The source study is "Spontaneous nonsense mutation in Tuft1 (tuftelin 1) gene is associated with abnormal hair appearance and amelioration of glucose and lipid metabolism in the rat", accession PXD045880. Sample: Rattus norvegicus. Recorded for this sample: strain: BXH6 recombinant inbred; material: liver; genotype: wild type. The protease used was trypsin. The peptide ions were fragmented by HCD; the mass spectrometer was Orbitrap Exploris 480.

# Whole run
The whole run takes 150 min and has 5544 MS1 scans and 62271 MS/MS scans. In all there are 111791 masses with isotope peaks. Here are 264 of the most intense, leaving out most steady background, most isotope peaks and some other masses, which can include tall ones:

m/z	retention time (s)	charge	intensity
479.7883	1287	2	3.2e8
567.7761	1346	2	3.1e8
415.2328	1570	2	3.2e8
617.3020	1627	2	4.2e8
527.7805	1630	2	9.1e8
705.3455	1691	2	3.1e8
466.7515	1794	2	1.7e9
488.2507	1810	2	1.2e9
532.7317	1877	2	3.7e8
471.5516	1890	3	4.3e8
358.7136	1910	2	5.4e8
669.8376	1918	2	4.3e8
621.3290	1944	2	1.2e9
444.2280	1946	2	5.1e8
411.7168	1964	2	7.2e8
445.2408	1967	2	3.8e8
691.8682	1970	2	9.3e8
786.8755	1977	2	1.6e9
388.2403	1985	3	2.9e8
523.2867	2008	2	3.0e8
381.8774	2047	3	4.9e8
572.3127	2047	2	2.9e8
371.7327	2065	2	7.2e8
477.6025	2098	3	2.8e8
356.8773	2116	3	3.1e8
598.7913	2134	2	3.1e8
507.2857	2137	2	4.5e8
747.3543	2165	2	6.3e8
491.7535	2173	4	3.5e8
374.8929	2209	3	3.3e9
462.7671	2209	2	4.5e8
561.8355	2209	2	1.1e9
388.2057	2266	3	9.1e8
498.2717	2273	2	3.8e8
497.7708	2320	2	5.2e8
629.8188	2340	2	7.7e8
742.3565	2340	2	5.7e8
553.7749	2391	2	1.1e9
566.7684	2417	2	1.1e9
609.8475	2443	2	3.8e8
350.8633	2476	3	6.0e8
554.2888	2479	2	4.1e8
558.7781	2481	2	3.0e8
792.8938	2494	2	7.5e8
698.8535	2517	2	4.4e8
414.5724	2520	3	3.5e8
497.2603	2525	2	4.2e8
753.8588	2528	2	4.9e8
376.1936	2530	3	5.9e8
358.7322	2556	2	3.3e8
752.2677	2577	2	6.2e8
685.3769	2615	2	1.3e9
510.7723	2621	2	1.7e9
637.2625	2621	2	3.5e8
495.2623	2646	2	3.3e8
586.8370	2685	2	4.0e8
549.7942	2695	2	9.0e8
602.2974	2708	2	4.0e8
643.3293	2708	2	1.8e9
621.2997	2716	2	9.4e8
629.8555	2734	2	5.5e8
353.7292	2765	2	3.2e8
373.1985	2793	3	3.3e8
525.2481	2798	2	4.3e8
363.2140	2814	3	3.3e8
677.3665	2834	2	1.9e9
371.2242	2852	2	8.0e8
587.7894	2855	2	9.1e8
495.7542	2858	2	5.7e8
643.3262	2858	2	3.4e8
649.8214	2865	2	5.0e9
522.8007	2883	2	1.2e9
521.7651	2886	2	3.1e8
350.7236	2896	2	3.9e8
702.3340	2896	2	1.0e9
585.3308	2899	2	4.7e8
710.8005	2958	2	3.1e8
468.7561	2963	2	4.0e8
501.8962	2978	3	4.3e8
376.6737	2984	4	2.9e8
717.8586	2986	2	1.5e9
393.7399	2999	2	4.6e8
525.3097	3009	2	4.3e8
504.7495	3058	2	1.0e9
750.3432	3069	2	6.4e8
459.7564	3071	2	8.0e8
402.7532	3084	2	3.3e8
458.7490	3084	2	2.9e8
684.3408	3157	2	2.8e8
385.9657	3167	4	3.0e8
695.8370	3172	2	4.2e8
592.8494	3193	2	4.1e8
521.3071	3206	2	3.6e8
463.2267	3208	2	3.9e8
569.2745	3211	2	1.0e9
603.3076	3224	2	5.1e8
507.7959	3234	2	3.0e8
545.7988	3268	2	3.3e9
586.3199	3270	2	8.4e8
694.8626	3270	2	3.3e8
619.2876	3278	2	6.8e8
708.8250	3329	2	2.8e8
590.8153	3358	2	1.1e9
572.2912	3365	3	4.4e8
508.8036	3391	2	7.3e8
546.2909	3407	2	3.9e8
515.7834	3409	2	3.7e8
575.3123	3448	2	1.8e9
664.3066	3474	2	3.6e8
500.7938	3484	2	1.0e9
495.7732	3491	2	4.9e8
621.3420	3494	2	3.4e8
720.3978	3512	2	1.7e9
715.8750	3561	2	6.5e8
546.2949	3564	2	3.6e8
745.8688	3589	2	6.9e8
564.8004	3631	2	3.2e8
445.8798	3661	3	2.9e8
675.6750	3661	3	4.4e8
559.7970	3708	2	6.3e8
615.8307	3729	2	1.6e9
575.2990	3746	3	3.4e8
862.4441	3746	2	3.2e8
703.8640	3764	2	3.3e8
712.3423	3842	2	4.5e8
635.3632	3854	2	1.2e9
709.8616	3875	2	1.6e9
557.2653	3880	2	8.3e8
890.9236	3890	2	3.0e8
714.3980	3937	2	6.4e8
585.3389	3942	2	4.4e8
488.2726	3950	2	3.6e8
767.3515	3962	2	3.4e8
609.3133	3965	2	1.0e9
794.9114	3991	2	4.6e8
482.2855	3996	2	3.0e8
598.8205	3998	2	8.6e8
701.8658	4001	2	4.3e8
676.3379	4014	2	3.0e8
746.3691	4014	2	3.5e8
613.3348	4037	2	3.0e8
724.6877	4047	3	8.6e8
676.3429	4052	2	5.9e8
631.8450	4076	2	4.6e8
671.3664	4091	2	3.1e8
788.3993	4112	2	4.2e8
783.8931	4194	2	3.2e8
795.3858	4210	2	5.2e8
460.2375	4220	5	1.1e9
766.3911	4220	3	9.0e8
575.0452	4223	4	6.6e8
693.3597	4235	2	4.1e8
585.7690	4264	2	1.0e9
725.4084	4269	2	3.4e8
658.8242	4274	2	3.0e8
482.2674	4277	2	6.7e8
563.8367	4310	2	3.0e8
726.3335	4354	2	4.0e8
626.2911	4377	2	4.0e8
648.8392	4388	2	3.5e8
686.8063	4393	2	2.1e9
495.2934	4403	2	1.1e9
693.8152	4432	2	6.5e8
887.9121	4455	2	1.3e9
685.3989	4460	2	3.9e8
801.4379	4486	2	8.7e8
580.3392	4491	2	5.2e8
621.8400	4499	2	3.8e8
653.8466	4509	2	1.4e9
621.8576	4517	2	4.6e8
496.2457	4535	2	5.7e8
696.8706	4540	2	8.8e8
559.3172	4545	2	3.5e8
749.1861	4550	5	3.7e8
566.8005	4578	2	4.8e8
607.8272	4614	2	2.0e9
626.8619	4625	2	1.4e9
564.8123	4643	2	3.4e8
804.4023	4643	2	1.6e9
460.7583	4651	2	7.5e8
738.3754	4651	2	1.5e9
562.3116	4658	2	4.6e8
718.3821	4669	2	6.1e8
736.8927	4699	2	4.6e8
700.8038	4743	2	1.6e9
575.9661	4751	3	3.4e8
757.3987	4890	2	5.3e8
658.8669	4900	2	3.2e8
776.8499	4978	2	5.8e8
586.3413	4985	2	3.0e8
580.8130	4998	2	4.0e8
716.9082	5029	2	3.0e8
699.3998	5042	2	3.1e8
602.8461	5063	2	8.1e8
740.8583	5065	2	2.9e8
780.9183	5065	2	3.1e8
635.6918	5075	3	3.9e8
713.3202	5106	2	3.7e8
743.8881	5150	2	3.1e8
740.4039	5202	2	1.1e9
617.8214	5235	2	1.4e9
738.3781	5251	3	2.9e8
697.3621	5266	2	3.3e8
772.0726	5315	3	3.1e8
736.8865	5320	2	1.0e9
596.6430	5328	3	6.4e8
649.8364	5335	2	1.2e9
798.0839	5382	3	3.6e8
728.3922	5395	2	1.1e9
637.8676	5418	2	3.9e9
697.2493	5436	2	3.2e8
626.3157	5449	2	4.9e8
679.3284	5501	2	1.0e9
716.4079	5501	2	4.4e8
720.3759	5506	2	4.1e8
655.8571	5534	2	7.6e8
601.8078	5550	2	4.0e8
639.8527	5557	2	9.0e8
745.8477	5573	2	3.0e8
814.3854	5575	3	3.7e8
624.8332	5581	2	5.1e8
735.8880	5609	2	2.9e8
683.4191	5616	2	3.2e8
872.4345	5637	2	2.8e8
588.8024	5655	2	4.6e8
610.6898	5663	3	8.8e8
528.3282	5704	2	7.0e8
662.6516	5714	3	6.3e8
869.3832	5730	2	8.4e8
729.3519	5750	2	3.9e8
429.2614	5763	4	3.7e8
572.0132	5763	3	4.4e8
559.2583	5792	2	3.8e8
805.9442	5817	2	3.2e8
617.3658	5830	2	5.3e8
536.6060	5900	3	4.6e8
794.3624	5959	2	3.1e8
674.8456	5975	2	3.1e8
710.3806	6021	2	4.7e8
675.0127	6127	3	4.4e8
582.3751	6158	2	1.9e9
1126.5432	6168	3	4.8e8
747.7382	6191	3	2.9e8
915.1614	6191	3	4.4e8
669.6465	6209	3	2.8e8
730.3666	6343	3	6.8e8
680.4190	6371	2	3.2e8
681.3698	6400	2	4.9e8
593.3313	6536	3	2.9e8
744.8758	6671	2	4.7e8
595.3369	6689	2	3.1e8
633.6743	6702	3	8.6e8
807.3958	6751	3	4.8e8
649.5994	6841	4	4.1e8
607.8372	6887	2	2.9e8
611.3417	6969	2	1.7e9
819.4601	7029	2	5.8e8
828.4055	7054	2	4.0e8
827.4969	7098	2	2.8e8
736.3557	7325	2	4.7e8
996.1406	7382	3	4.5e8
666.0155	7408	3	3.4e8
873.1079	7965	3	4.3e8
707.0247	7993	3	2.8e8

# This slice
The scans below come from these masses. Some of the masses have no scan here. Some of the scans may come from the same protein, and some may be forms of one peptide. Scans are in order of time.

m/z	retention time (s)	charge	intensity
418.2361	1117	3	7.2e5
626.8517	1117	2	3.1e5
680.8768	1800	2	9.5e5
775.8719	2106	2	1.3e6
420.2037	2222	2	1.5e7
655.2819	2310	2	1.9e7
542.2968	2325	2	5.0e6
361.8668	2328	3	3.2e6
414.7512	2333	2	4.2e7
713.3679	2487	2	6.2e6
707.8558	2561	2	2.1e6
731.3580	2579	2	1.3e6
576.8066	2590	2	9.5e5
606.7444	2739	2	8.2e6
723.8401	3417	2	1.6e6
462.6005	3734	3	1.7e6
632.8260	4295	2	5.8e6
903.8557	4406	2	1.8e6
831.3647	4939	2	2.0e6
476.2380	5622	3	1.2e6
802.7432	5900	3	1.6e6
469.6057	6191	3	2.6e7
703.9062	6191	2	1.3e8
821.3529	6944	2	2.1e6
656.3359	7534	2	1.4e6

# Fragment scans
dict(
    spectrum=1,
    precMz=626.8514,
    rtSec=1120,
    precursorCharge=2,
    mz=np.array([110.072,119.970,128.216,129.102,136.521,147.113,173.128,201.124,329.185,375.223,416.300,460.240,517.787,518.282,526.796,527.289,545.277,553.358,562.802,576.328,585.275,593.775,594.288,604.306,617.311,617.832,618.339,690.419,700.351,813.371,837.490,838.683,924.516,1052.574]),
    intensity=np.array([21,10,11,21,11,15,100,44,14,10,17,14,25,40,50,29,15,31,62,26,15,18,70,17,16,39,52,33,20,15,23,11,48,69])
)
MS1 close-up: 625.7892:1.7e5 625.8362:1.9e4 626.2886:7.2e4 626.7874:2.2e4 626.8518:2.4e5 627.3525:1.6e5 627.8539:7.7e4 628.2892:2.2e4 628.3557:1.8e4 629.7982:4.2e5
Assigned peaks: 147.113 y1, 416.300 y3, 553.358 y4, 690.419 y5, 837.490 y6, 924.516 y7, 1052.574 y8, 526.796 y8^2, 576.328 y9^2, 201.124 b2, 329.185 b3, 700.351 b6, 129.102 y1-18, 517.787 y8-18^2, 518.282 y8-17^2, 545.277 b5-18, 173.128 a2, 618.339 prec-17^2, 110.072 Imm-H
Peptide: TVQSFHHLRK, 99%
Source protein: Sterol-4-alpha-carboxylate 3-dehydrogenase, decarboxylating (Nsdhl, Q5PPL3)

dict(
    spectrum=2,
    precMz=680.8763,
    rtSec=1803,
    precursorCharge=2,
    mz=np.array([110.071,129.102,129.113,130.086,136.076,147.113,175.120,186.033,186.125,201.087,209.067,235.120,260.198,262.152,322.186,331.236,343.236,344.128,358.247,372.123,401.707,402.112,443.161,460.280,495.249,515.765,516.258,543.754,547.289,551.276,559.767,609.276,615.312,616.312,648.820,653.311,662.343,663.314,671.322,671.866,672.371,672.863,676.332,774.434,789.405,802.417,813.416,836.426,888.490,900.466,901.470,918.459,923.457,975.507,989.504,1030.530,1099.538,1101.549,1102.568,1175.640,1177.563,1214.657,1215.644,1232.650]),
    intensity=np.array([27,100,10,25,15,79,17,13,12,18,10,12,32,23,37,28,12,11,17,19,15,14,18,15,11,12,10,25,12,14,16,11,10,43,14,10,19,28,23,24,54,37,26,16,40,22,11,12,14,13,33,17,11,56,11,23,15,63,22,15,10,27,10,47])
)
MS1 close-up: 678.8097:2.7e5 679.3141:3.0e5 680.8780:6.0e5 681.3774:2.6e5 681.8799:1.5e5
Assigned peaks: 147.113 y1, 260.198 y2, 331.236 y3, 460.280 y4, 774.434 y7, 888.490 y8, 975.507 y9, 1175.640 y11, 1232.650 y12, 186.125 b2, 802.417 b8, 401.707 b8^2, 901.470 b9, 1030.530 b10, 515.765 b10^2, 1101.549 b11, 551.276 b11^2, 1214.657 b12, 129.102 y1-18, 130.086 y1-17, 1215.644 y12-17, 671.866 prec-18^2, 672.371 prec-17^2, 201.087 internal EA
Peptide: KGSISNTNVEALK, 99%
Source protein: Acetyl-coenzyme A thioesterase (Acot12, Q99NB7)

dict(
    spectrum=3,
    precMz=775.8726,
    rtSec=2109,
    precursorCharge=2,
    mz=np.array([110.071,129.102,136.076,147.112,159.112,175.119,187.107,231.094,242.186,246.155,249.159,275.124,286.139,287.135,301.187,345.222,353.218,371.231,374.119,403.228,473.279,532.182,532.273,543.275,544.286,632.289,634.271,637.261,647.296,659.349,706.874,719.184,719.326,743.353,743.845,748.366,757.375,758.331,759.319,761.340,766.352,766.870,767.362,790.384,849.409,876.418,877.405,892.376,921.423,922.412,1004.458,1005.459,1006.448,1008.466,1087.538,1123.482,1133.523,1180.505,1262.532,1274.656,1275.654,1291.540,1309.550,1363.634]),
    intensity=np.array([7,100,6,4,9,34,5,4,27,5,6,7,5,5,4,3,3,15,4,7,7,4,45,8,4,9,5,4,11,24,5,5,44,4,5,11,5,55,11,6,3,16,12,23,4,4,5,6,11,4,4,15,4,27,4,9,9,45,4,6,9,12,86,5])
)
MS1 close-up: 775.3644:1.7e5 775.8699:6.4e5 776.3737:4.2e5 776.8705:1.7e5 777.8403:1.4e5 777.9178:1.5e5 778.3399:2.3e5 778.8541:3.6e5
Assigned peaks: 175.119 y1, 246.155 y2, 345.222 y3, 473.279 y4, 659.349 y6, 790.384 y7, 921.423 y8, 1008.466 y9, 1123.482 y10, 1180.505 y11, 1309.550 y12, 719.326 y13^2, 242.186 b2, 371.231 b3, 543.275 b5, 761.340 b7, 892.376 b8, 1291.540 y12-18, 353.218 b3-18, 766.870 prec-18^2, 767.362 prec-17^2
Peptide: LKEGDSMMGEQVAR, 99%
Source protein: Prostaglandin reductase 1 (Ptgr1, P97584)

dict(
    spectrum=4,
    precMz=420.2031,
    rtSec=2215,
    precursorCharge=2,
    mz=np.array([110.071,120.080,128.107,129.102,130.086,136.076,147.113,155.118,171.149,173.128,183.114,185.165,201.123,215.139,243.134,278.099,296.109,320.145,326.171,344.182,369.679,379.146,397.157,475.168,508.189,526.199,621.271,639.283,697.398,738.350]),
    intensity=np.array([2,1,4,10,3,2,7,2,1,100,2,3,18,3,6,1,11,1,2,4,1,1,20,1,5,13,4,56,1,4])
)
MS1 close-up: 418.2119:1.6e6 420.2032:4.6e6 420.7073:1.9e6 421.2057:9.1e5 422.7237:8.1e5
Assigned peaks: 147.113 y1, 296.109 y2, 397.157 y3, 526.199 y4, 639.283 y5, 320.145 y5^2, 738.350 y6, 369.679 y6^2, 201.123 b2, 129.102 y1-18, 130.086 y1-17, 278.099 y2-18, 379.146 y3-18, 508.189 y4-18, 621.271 y5-18, 183.114 b2-18, 173.128 a2, 215.139 internal IE-28, 243.134 internal IE, 326.171 internal IET-18, 344.182 internal IET
Peptide: TVIETC[Methylthio]K, 99%
Source protein: Sterol-4-alpha-carboxylate 3-dehydrogenase, decarboxylating (Nsdhl, Q5PPL3)

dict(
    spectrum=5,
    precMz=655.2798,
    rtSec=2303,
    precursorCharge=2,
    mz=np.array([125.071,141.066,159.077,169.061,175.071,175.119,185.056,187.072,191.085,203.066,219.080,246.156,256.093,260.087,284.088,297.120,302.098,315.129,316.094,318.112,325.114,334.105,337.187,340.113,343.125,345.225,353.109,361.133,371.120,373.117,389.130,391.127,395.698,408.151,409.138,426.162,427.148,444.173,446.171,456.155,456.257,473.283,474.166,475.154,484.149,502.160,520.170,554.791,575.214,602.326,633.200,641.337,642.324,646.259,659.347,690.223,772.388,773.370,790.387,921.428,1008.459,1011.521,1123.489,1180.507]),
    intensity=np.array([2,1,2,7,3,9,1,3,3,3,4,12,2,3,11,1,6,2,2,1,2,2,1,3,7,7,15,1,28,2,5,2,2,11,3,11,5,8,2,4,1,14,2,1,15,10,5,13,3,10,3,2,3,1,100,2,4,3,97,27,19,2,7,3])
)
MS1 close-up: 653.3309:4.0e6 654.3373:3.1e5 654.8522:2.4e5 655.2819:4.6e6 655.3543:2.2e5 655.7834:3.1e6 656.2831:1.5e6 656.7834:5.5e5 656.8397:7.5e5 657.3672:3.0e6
Relative to scan 3, the neutral mass is about 241.19 Da lighter. Recurring here: scan 3's y3, y4, y6, y7, y8, y9, y10 and y11. Moved by the same mass: scan 3's b5 to 302.098 (b3 here).
Assigned peaks: 175.119 y1, 246.156 y2, 345.225 y3, 473.283 y4, 602.326 y5, 659.347 y6, 790.387 y7, 395.698 y7^2, 921.428 y8, 1008.459 y9, 1123.489 y10, 1180.507 y11, 187.072 b2, 302.098 b3, 389.130 b4, 520.170 b5, 456.257 y4-17, 641.337 y6-18, 642.324 y6-17, 169.061 b2-18, 284.088 b3-18, 371.120 b4-18, 502.160 b5-18, 633.200 b6-18, 690.223 b7-18, 159.077 a2, 361.133 a4, 175.071 internal DS-28, 185.056 internal DS-18, 191.085 internal SM-28, 203.066 internal DS, 219.080 internal SM, 260.087 internal GDS, 297.120 internal GEQ-18, 315.129 internal GEQ, 316.094 internal DSM-18, 318.112 internal MGE, 334.105 internal DSM, 391.127 internal GDSM, 446.171 internal MGEQ
Peptide: EGDSMMGEQVAR, 99%
Source protein: Prostaglandin reductase 1 (Ptgr1, P97584)

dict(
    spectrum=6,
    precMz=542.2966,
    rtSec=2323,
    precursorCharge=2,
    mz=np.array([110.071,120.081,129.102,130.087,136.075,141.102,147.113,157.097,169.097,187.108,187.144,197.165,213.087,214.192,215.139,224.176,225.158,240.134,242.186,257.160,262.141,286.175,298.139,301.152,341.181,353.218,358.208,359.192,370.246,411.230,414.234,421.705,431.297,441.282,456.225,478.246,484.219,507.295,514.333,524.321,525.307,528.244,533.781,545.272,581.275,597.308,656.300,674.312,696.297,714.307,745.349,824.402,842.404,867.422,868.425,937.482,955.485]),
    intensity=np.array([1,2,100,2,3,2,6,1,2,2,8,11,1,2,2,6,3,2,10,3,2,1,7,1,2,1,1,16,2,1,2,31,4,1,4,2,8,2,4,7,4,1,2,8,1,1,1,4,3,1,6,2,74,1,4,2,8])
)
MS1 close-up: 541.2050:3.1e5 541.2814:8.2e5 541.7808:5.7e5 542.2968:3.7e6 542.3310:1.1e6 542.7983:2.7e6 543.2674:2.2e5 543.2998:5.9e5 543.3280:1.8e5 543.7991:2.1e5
Assigned peaks: 147.113 y1, 262.141 y2, 359.192 y3, 545.272 y4, 674.312 y5, 745.349 y6, 842.404 y7, 421.705 y7^2, 955.485 y8, 478.246 y8^2, 242.186 b2, 937.482 b8, 129.102 y1-18, 130.087 y1-17, 341.181 y3-18, 528.244 y4-17, 656.300 y5-18, 824.402 y7-18, 224.176 b2-18, 225.158 b2-17, 214.192 a2, 533.781 prec-17^2, 141.102 internal PA-28, 169.097 internal PA, 213.087 internal PD, 298.139 internal PAE, 484.219 internal PAEW, 581.275 internal PAEWP, 696.297 internal PAEWPD
Peptide: KLPAEWPDK, 99%
Source protein: Prostaglandin reductase 1 (Ptgr1, P97584)

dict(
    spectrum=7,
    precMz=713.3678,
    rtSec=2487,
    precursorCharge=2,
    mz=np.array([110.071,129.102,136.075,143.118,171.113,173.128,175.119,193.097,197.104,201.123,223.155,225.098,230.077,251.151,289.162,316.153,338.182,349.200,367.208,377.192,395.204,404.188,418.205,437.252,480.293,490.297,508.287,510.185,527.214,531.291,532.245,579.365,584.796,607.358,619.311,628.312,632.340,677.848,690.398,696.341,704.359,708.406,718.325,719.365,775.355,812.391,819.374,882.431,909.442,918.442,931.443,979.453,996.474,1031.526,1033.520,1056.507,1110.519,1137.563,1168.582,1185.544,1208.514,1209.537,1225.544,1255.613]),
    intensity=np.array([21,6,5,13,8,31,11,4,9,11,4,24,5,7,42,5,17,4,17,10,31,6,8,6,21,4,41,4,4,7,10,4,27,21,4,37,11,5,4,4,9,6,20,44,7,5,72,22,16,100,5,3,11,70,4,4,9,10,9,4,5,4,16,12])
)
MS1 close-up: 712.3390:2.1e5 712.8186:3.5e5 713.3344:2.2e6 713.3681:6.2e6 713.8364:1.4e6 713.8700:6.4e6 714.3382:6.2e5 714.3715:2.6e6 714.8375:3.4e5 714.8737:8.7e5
Assigned peaks: 175.119 y1, 289.162 y2, 404.188 y3, 532.245 y4, 718.325 y5, 819.374 y6, 918.442 y7, 1031.526 y8, 1168.582 y9, 584.796 y9^2, 1255.613 y10, 628.312 y10^2, 677.848 y11^2, 171.113 b2, 395.204 b4, 508.287 b5, 607.358 b6, 708.406 b7, 1137.563 b10, 619.311 y10-18^2, 377.192 b4-18, 690.398 b7-18, 143.118 a2, 367.208 a4, 480.293 a5, 579.365 a6, 704.359 prec-18^2, 197.104 internal SH-28, 223.155 internal HL-28, 225.098 internal SH, 230.077 internal DN, 251.151 internal HL, 338.182 internal SHL, 437.252 internal VSHL, 110.071 Imm-H
Peptide: AVSHLVTWQDNR, 99%
Source protein: Sedoheptulokinase (Shpk, A6HGI8)
Further peaks fit a co-eluting peptide: SLDNNYSTLNER/2 at m/z 713.33, with 201.123 b2, 418.205 y3, 531.291 y4, 632.340 y5, 719.365 y6, 882.431 y7, 996.474 y8, 1110.519 y9, 1225.544 y10

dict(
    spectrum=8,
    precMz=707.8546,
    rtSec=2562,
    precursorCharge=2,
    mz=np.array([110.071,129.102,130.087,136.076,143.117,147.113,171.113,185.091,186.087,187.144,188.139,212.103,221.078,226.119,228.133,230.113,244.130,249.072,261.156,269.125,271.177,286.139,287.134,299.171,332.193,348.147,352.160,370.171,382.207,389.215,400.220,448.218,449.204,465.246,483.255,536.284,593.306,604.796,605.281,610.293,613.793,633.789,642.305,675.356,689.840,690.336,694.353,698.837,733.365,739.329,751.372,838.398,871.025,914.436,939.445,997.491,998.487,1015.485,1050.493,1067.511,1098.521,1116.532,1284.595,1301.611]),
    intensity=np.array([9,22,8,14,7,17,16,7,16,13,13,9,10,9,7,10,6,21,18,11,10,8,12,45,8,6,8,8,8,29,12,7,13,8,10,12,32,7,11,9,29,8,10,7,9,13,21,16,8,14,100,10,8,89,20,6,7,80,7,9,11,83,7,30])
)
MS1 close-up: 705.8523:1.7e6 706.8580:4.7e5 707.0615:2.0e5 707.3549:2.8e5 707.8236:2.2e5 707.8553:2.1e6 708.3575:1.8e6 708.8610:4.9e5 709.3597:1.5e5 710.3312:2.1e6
Assigned peaks: 147.113 y1, 261.156 y2, 332.193 y3, 389.215 y4, 536.284 y5, 593.306 y6, 694.353 y7, 751.372 y8, 914.436 y9, 1015.485 y10, 1116.532 y11, 1301.611 y13, 171.113 b2, 299.171 b3, 400.220 b4, 129.102 y1-18, 130.087 y1-17, 244.130 y2-17, 733.365 y8-18, 449.204 y9-17^2, 1098.521 y11-18, 613.793 y12-18^2, 1284.595 y13-17, 642.305 y13-18^2, 382.207 b4-18, 483.255 b5-18, 143.117 a2, 271.177 a3, 186.087 internal GQ, 212.103 internal QT-18, 230.113 internal QT, 269.125 internal GQT-18, 287.134 internal GQT, 136.076 Imm-Y
Peptide: IGQTTYGTGFGANK, 99%
Source protein: Interferon-induced, double-stranded RNA-activated protein kinase (Eif2ak2, Q63184)

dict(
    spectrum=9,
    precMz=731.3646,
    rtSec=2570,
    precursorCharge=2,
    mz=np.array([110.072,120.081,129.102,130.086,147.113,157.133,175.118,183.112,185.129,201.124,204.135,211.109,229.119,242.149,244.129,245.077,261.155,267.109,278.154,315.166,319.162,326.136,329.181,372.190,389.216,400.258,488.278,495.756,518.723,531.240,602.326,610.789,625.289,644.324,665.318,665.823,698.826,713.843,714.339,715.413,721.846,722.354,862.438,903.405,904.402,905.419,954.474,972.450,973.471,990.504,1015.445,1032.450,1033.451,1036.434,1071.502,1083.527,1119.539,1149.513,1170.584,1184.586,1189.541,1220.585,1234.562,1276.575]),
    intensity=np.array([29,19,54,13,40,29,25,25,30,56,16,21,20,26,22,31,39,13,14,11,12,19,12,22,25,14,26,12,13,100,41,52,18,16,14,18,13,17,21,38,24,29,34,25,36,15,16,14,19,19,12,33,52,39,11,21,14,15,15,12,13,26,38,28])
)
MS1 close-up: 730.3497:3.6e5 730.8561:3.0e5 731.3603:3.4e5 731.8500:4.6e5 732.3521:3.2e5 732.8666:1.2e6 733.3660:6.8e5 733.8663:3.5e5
Assigned peaks: 147.113 y1, 278.154 y2, 954.474 y8, 1083.527 y9, 1220.585 y10, 610.789 y10^2, 242.149 b2, 1071.502 b9, 1184.586 b10, 129.102 y1-18, 130.086 y1-17, 665.823 y11-18^2, 722.354 prec-18^2, 315.166 internal SNI, 110.072 Imm-H, 120.081 Imm-F
Peptide: LQHENTFSNIMK, 99%
Source protein: Acetyl-coenzyme A thioesterase (Acot12, Q99NB7)
Further peaks fit a co-eluting peptide: LASGVEGSDIPDDGK/2 at m/z 730.35, with 185.129 b2, 204.135 y2, 319.162 y3, 329.181 b4, 531.240 y5, 644.324 y6, 903.405 y9, 1032.450 y10

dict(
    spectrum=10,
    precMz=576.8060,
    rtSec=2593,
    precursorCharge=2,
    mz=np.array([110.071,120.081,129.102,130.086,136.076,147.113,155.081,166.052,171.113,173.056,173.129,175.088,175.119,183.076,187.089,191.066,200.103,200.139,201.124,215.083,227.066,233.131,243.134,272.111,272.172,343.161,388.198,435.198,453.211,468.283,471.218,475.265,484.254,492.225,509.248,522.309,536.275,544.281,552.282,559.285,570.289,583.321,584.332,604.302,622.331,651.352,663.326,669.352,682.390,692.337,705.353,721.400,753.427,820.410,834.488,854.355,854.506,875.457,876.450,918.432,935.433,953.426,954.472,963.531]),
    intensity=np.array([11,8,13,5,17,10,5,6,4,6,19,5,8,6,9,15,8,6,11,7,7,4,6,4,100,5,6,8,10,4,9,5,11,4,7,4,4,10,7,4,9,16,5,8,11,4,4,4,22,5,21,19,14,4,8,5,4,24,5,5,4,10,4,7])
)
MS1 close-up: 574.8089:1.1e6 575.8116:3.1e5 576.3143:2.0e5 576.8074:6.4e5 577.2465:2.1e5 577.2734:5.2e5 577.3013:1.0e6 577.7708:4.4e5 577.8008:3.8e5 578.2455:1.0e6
Assigned peaks: 175.119 y1, 272.172 y2, 484.254 y4, 583.321 y5, 682.390 y6, 753.427 y7, 471.218 b6, 570.289 b7, 669.352 b8, 453.211 b6-18, 552.282 b7-18, 651.352 b8-18, 468.283 internal PTAVV
Peptide: SGGPTAVVPDPR, 99%
Source protein: Dedicator of cytokinesis 8 (Dock8, A0A8I6A829)

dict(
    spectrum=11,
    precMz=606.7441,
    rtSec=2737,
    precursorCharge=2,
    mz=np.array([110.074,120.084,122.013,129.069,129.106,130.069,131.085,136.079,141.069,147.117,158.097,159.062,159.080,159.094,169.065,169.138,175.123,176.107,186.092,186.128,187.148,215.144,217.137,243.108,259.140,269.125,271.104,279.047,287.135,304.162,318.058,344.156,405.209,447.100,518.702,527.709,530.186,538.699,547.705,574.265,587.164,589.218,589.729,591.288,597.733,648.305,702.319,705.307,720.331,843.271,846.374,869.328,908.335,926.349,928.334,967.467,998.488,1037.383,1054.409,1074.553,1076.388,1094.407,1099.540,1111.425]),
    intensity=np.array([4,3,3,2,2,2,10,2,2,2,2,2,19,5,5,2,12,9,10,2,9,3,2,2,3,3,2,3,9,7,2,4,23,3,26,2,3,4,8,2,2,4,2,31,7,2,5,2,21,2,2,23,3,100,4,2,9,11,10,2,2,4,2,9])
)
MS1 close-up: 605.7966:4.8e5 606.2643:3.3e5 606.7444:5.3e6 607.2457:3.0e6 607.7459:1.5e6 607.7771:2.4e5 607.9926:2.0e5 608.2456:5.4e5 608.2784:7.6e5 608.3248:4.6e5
Assigned peaks: 304.162 y2, 405.209 y3, 591.288 y4, 720.331 y5, 869.328 y6, 926.349 y7, 1054.409 y8, 527.709 y8^2, 1111.425 y9, 287.135 b3, 344.156 b4, 574.265 y4-17, 702.319 y5-18, 908.335 y7-18, 1037.383 y8-17, 518.702 y8-18^2, 1094.407 y9-17, 547.705 y9-17^2, 269.125 b3-18, 259.140 a3, 597.733 prec-18^2, 243.108 internal GQG, 279.047 internal C[Methylthio]E, 159.094 Imm-W
Peptide: TGQGC[Methylthio]EWTER, 99%
Source protein: Sedoheptulokinase (Shpk, A6HGI8)

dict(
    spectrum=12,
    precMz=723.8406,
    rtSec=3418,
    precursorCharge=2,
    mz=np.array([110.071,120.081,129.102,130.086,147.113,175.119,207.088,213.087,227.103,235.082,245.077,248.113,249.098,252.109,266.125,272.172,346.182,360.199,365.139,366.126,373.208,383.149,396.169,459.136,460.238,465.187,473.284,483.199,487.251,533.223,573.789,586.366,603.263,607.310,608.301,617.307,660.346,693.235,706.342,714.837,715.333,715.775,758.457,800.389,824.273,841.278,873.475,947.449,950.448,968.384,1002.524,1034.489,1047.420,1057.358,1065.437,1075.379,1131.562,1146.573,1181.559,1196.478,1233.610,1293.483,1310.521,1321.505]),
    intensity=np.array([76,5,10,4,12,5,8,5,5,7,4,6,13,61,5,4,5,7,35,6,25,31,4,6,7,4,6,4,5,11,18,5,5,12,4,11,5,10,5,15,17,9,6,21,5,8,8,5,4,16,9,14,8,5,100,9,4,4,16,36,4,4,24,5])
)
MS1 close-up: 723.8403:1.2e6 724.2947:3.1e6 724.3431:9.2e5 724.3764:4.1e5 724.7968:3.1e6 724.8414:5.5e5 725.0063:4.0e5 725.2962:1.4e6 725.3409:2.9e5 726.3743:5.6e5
Assigned peaks: 175.119 y1, 360.199 y4, 473.284 y5, 586.366 y6, 758.457 y8, 873.475 y9, 1002.524 y10, 1131.562 y11, 245.077 b2, 714.837 prec-18^2, 715.333 prec-17^2
Peptide: EDAEEDTALLGAGR, 90%; or QHFSFPLEDGNR, 5%
The fragments do not clearly separate these candidates.
Source protein: Ring finger protein 149 (Rnf149, D3ZI66)
Further peaks fit a co-eluting peptide: HNMPPC[Methylthio]DFSPEK/2 at m/z 724.30, with 147.113 y1, 252.109 b2, 373.208 y3, 383.149 b3, 460.238 y4, 607.310 y5, 841.278 b7, 968.384 y8, 1065.437 y9, 1075.379 b9, 1196.478 y10, 1310.521 y11

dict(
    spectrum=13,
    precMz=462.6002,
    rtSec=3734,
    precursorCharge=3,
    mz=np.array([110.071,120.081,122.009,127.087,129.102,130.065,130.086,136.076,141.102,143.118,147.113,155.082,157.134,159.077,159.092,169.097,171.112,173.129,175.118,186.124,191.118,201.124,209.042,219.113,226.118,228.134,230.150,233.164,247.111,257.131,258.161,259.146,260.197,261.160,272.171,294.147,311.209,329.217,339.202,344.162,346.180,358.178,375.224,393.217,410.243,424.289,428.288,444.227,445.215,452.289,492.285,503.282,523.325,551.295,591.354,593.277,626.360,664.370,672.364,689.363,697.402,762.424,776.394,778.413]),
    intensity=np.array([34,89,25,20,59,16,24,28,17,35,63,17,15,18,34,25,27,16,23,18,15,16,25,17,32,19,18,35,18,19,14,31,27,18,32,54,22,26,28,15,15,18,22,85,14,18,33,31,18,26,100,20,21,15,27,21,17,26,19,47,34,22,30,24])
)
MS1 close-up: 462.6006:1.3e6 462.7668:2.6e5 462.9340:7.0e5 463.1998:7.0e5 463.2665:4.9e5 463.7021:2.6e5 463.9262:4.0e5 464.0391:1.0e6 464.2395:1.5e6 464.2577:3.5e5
Assigned peaks: 147.113 y1, 294.147 y2, 393.217 y3, 492.285 y4, 591.354 y5, 762.424 y7, 171.112 b2, 339.202 b4, 452.289 b5, 523.325 b6, 129.102 y1-18, 130.086 y1-17, 230.150 y2-64, 329.217 y3-64, 428.288 y4-64, 778.413 b9-17, 143.118 a2, 311.209 a4, 424.289 a5, 226.118 internal GPA, 346.180 internal VVM[Oxidation]
Peptide: LGPALATGNVVVM[Oxidation]K, 99%
Source protein: Aldehyde dehydrogenase, mitochondrial (Aldh2, P11884)
Further peaks fit a co-eluting peptide: C[Methylthio]SWQDLK/2 at m/z 463.20, with 260.197 y2, 375.224 y3, 503.282 y4, 689.363 y5, 776.394 y6

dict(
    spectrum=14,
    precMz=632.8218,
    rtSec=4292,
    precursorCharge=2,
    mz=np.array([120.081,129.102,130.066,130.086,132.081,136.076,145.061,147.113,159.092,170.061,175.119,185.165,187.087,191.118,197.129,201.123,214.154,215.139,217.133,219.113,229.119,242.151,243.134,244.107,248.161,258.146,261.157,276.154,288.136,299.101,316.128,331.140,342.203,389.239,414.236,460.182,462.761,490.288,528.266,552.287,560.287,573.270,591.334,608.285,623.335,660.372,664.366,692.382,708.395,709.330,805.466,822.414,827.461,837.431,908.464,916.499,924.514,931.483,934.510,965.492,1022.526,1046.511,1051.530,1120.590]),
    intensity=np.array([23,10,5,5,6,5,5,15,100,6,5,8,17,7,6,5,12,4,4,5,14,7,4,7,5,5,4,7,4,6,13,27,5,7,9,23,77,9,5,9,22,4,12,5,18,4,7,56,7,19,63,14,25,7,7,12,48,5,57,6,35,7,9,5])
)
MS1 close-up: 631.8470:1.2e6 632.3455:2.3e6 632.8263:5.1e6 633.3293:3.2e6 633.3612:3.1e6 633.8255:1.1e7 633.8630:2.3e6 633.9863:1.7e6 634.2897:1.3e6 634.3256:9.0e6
Assigned peaks: 147.113 y1, 276.154 y2, 389.239 y3, 490.288 y4, 591.334 y5, 692.382 y6, 805.466 y7, 934.510 y8, 1120.590 y9, 145.061 b2, 331.140 b3, 460.182 b4, 573.270 b5, 129.102 y1-18, 130.086 y1-17, 258.146 y2-18, 916.499 y8-18, 552.287 y9-17^2, 197.129 internal IT-18, 215.139 internal IT, 243.134 internal EI, 244.107 internal GW, 288.136 internal WE-28, 316.128 internal WE, 159.092 Imm-W
Peptide: SGWEITTTLEK, 90%
Source protein: Acetyl-coenzyme A thioesterase (Acot12, Q99NB7)
Further peaks fit a co-eluting peptide: IDIPPGAVLENK/2 at m/z 633.36, with 229.119 b2, 261.157 y2, 342.203 b3, 664.366 b7, 827.461 y8, 924.514 y9

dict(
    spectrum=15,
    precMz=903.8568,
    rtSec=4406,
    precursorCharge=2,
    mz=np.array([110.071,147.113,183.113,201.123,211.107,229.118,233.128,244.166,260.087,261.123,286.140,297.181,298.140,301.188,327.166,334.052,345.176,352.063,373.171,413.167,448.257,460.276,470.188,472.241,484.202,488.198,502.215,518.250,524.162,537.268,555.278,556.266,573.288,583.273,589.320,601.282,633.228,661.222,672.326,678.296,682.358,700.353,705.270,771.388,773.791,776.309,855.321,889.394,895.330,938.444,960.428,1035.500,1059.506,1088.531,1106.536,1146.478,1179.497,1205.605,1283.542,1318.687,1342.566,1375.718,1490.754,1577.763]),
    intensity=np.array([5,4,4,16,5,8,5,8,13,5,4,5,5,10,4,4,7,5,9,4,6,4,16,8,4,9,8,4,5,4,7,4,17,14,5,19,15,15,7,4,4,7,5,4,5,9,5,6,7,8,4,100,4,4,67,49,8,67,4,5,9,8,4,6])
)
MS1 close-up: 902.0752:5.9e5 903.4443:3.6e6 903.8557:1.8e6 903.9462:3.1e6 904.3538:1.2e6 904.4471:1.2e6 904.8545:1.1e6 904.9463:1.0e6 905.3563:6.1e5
Assigned peaks: 147.113 y1, 244.166 y2, 301.188 y3, 448.257 y4, 1146.478 y10, 1283.542 y11, 773.791 y13^2, 855.321 y14^2, 261.123 b2, 524.162 b4, 661.222 b5, 233.128 a2, 633.228 a5, 895.330 prec-17^2, 110.071 Imm-H
Peptide: PYC[Methylthio]NHPC[Methylthio]YSAMFGPK, 90%
Further peaks fit a co-eluting peptide: EVSDGIVAPGYEEEALK/2 at m/z 903.44, with 229.118 b2, 460.276 y4, 488.198 b5, 589.320 y5, 601.282 b6, 700.353 b7, 771.388 b8, 938.444 y8, 1035.500 y9, 1088.531 b11, 1106.536 y10, 1205.605 y11, 1318.687 y12, 1375.718 y13, 1577.763 y15

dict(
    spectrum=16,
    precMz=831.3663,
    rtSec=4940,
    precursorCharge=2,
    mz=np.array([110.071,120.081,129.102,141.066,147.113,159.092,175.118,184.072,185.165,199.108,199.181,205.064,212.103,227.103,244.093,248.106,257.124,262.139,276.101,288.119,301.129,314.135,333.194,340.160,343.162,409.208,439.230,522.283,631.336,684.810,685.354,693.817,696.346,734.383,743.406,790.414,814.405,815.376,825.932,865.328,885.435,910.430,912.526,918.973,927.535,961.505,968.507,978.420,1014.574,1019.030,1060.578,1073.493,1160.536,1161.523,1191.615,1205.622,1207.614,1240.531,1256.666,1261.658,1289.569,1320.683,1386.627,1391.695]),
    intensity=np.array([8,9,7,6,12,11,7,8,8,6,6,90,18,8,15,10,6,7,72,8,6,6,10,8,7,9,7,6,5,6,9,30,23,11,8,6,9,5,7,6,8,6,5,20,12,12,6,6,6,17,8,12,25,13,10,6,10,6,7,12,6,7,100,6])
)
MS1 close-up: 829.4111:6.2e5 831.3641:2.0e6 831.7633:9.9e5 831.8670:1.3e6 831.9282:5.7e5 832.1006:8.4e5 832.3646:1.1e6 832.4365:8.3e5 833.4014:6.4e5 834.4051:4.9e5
Assigned peaks: 147.113 y1, 262.139 y2, 409.208 y3, 685.354 y5, 814.405 y6, 885.435 y7, 1073.493 y9, 1160.536 y10, 1289.569 y11, 1386.627 y12, 693.817 y12^2, 205.064 b2, 276.101 b3, 129.102 y1-18, 684.810 y12-18^2, 141.066 b2-64, 212.103 b3-64, 248.106 a3, 199.108 internal PE-28, 227.103 internal PE, 314.135 internal PES, 120.081 Imm-F
Peptide: M[Oxidation]GAPESGMAEYLFDK, 99%
Source protein: Ferritin heavy chain (Fth1, P19132)

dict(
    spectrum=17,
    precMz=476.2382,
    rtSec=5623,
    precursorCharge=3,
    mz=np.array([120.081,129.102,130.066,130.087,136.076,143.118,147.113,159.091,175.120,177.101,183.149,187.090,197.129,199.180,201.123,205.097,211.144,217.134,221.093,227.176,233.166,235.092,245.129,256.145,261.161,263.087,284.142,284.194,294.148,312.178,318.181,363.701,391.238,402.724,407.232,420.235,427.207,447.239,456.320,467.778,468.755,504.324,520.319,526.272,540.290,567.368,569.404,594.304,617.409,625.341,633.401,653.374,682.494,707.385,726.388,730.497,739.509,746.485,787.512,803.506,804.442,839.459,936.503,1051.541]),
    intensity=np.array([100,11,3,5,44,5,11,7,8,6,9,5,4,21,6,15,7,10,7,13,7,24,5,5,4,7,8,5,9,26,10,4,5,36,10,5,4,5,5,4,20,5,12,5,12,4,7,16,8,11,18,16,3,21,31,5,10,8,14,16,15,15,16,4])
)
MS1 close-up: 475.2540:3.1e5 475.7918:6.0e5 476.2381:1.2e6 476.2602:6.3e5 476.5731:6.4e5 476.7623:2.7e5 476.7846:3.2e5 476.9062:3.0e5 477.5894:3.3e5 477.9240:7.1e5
Assigned peaks: 175.120 y1, 312.178 y2, 427.207 y3, 540.290 y4, 653.374 y5, 839.459 y6, 420.235 y6^2, 936.503 y7, 468.755 y7^2, 1051.541 y8, 526.272 y8^2, 263.087 b2, 205.097 y3-18^2, 318.181 y5-18^2, 235.092 a2, 625.341 internal PWLLD, 159.091 Imm-W
Peptide: IC[Methylthio]IDPWLLDHR, 99%
Source protein: Ring finger protein 149 (Rnf149, D3ZI66)

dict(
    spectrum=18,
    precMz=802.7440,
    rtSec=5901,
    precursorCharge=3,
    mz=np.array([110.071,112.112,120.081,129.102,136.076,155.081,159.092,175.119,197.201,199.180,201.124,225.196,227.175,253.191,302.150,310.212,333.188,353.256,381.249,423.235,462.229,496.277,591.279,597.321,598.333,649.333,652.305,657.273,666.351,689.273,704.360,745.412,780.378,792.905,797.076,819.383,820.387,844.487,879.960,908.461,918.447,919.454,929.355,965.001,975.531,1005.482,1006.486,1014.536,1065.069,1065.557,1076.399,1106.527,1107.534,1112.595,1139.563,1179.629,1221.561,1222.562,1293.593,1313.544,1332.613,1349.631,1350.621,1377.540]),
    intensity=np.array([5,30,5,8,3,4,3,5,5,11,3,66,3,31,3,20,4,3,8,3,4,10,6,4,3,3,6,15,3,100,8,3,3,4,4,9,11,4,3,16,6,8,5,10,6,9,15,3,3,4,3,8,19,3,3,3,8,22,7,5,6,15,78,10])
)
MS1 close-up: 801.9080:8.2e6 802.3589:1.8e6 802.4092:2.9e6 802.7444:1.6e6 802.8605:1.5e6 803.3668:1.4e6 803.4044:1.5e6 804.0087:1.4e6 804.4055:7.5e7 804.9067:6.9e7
Assigned peaks: 175.119 y1, 745.412 y6, 844.487 y7, 975.531 y8, 1112.595 y9, 649.333 y11^2, 879.960 y16^2, 908.461 y17^2, 965.001 y18^2, 1014.536 y19^2, 1065.069 y20^2, 1139.563 y21^2, 1107.534 b21-18^2, 797.076 prec-17^3, 110.071 Imm-H, 120.081 Imm-F
Peptide: KC[Methylthio]TVIGGSGFLGQHMVEQLLSR, 90%
Source protein: Sterol-4-alpha-carboxylate 3-dehydrogenase, decarboxylating (Nsdhl, Q5PPL3)
Further peaks fit a co-eluting peptide: IIPGFM[Oxidation]C[Methylthio]QGGDFTR/2 at m/z 802.36, with 227.175 b2, 381.249 b4, 423.235 y3, 652.305 y6, 929.355 y8, 1076.399 y9, 1377.540 y12

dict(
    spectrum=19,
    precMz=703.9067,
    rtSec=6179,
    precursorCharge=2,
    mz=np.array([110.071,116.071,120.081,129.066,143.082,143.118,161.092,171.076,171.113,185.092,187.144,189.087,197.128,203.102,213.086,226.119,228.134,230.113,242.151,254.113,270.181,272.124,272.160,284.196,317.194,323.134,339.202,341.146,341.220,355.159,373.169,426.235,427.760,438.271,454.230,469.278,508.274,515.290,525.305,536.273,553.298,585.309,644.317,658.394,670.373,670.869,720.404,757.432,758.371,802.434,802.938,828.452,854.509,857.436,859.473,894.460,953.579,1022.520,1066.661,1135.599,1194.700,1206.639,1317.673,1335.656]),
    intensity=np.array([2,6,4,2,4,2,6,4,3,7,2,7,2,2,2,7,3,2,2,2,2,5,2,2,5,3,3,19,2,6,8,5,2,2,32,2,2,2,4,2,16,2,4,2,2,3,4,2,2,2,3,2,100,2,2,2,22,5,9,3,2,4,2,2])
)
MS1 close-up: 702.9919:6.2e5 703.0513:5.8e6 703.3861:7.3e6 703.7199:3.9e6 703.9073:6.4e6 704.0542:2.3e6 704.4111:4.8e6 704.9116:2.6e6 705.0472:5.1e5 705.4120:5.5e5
Assigned peaks: 317.194 y3, 658.394 y6, 854.509 y8, 427.760 y8^2, 953.579 y9, 1066.661 y10, 213.086 b2, 341.146 b3, 454.230 b4, 553.298 b5, 323.134 b3-18, 536.273 b5-17, 185.092 a2, 426.235 a4, 525.305 a5, 143.082 internal AA, 197.128 internal VP, 226.119 internal PQ, 242.151 internal QL, 339.202 internal PQL, 341.220 internal QLV, 438.271 internal PQLV
Peptide: DPQLVPVLIDAAR, 99%
Source protein: Sterol-4-alpha-carboxylate 3-dehydrogenase, decarboxylating (Nsdhl, Q5PPL3)

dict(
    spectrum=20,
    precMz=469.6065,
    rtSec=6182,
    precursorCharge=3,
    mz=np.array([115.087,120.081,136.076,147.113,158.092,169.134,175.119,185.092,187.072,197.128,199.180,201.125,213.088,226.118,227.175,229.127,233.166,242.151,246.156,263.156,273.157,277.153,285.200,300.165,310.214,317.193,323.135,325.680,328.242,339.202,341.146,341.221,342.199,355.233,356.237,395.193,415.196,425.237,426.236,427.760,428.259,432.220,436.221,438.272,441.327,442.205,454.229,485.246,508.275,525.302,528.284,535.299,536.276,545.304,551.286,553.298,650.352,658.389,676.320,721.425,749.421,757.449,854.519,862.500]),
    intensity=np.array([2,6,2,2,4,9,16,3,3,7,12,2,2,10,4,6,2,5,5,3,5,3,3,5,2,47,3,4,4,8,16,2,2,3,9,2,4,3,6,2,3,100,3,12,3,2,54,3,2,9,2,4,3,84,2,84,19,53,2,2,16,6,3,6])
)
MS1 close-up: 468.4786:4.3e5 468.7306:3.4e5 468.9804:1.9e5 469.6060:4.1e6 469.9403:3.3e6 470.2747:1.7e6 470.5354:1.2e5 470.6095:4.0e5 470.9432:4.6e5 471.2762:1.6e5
Same neutral mass as scan 19, at another charge and at about the same time. The peaks in common include that scan's b2, b3, b4, b5, y3, y6 and y8^2.
Assigned peaks: 175.119 y1, 246.156 y2, 317.193 y3, 432.220 y4, 545.304 y5, 273.157 y5^2, 658.389 y6, 427.760 y8^2, 213.088 b2, 341.146 b3, 454.229 b4, 553.298 b5, 650.352 b6, 749.421 b7, 862.500 b8, 158.092 y1-17, 229.127 y2-17, 300.165 y3-17, 415.196 y4-17, 528.284 y5-17, 323.135 b3-18, 436.221 b4-18, 536.276 b5-17, 185.092 a2, 426.236 a4, 525.302 a5, 721.425 a7, 169.134 internal VP-28, 187.072 internal DA, 197.128 internal VP, 199.180 internal LI-28, 226.118 internal PQ, 227.175 internal LI, 242.151 internal QL, 310.214 internal LVP, 339.202 internal PQL, 341.221 internal QLV, 438.272 internal PQLV
Peptide: DPQLVPVLIDAAR, 99%
Source protein: Sterol-4-alpha-carboxylate 3-dehydrogenase, decarboxylating (Nsdhl, Q5PPL3)

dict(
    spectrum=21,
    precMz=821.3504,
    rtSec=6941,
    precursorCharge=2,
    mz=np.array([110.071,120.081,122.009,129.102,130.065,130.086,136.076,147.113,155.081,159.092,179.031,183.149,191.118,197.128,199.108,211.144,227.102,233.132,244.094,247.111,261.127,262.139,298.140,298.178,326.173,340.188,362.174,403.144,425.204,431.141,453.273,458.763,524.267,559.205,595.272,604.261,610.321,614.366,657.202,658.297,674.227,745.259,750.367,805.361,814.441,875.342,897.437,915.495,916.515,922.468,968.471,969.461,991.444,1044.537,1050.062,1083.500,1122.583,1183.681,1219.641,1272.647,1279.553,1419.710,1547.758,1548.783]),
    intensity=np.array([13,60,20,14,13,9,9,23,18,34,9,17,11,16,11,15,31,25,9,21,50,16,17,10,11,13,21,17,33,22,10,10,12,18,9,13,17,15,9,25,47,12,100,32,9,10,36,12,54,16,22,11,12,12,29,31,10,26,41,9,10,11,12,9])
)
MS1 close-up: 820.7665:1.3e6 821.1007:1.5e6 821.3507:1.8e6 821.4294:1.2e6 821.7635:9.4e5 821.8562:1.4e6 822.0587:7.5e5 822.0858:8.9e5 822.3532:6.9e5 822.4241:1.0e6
Assigned peaks: 147.113 y1, 262.139 y2, 425.204 y3, 524.267 y4, 750.367 y6, 897.437 y7, 968.471 y8, 1083.500 y9, 431.141 b4, 559.205 b5, 674.227 b6, 745.259 b7, 129.102 y1-18, 130.086 y1-17, 657.202 b6-17, 197.128 a2, 403.144 a4, 326.173 internal PEV, 604.261 internal PEVYD, 120.081 Imm-F, 136.076 Imm-Y
Peptide: [Gln->pyro-Glu]-QLGC[Methylthio]QDAFPEVYDK, 99%
Source protein: Delta(24)-sterol reductase (Dhcr24, Q5BQE6)

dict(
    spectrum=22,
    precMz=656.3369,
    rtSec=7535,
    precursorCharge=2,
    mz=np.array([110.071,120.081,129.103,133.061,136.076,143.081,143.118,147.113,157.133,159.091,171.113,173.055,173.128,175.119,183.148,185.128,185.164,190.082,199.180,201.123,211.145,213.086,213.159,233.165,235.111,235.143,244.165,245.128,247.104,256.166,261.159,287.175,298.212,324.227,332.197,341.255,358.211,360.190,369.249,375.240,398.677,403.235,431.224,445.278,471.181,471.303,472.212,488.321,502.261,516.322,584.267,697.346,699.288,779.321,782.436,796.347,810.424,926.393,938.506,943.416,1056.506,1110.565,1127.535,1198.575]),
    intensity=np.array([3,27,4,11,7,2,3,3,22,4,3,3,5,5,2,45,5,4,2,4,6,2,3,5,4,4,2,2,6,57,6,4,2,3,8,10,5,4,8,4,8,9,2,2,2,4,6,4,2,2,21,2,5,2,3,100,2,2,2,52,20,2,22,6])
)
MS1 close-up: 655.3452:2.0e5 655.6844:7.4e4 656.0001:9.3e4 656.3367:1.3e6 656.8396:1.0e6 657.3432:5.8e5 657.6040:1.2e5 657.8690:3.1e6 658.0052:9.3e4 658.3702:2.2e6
Assigned peaks: 175.119 y1, 471.181 y3, 584.267 y4, 699.288 y5, 796.347 y6, 398.677 y6^2, 943.416 y7, 472.212 y7^2, 1056.506 y8, 1127.535 y9, 1198.575 y10, 185.128 b2, 256.166 b3, 369.249 b4, 516.322 b5, 779.321 y6-17, 926.393 y7-17, 157.133 a2, 341.255 a4, 488.321 a5, 143.081 internal AA, 213.086 internal PD, 233.165 internal LF-28, 245.128 internal FP, 261.159 internal LF, 332.197 internal ALF, 358.211 internal LFP, 403.235 internal AALF, 120.081 Imm-F
Peptide: LAALFPDLFC[Methylthio]R, 99%
Source protein: Multiple inositol polyphosphate phosphatase 1 (Minpp1, O35217)

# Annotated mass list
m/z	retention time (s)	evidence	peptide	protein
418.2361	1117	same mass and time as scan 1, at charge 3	TVQSFHHLRK	Nsdhl
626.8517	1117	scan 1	TVQSFHHLRK	Nsdhl
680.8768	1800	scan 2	KGSISNTNVEALK	Acot12
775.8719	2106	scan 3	LKEGDSMMGEQVAR	Ptgr1
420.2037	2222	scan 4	TVIETC[Methylthio]K	Nsdhl
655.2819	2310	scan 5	EGDSMMGEQVAR	Ptgr1
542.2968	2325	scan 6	KLPAEWPDK	Ptgr1
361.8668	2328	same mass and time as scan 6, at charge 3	KLPAEWPDK	Ptgr1
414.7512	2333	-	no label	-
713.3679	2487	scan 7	AVSHLVTWQDNR	Shpk
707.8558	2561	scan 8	IGQTTYGTGFGANK	Eif2ak2
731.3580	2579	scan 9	LQHENTFSNIMK	Acot12
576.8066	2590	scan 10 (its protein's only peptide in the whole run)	SGGPTAVVPDPR	Dock8 (rests on one peptide)
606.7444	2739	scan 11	TGQGC[Methylthio]EWTER	Shpk
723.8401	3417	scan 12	EDAEEDTALLGAGR	Rnf149
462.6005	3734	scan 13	LGPALATGNVVVM[Oxidation]K	Aldh2
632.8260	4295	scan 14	SGWEITTTLEK	Acot12
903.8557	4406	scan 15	PYC[Methylthio]NHPC[Methylthio]YSAMFGPK	-
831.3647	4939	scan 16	M[Oxidation]GAPESGMAEYLFDK	Fth1
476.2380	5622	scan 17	IC[Methylthio]IDPWLLDHR	Rnf149
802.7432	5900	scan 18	KC[Methylthio]TVIGGSGFLGQHMVEQLLSR	Nsdhl
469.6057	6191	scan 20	DPQLVPVLIDAAR	Nsdhl
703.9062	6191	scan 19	DPQLVPVLIDAAR	Nsdhl
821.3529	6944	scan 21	[Gln->pyro-Glu]-QLGC[Methylthio]QDAFPEVYDK	Dhcr24
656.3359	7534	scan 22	LAALFPDLFC[Methylthio]R	Minpp1

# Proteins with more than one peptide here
- Scans 1, 4, 18, 19 and 20: 4 peptides of Sterol-4-alpha-carboxylate 3-dehydrogenase, decarboxylating (Nsdhl, Q5PPL3). These scans cover residues 28-49, 116-122, 197-209 and 351-360 of its 362 residues.
- Scans 2, 9 and 14: 3 peptides of Acetyl-coenzyme A thioesterase (Acot12, Q99NB7). These scans cover residues 149-160, 349-361 and 367-377 of its 556 residues.
- Scans 3, 5 and 6: 3 peptides of Prostaglandin reductase 1 (Ptgr1, P97584). These scans cover residues 57-70 and 104-112 of its 329 residues.
- Scans 7 and 11: 2 peptides of Sedoheptulokinase (Shpk, A6HGI8). These scans cover residues 99-108 and 118-129 of its 472 residues.
- Scans 12 and 17: 2 peptides of Ring finger protein 149 (Rnf149, D3ZI66). These scans cover residues 290-300 and 371-384 of its 394 residues.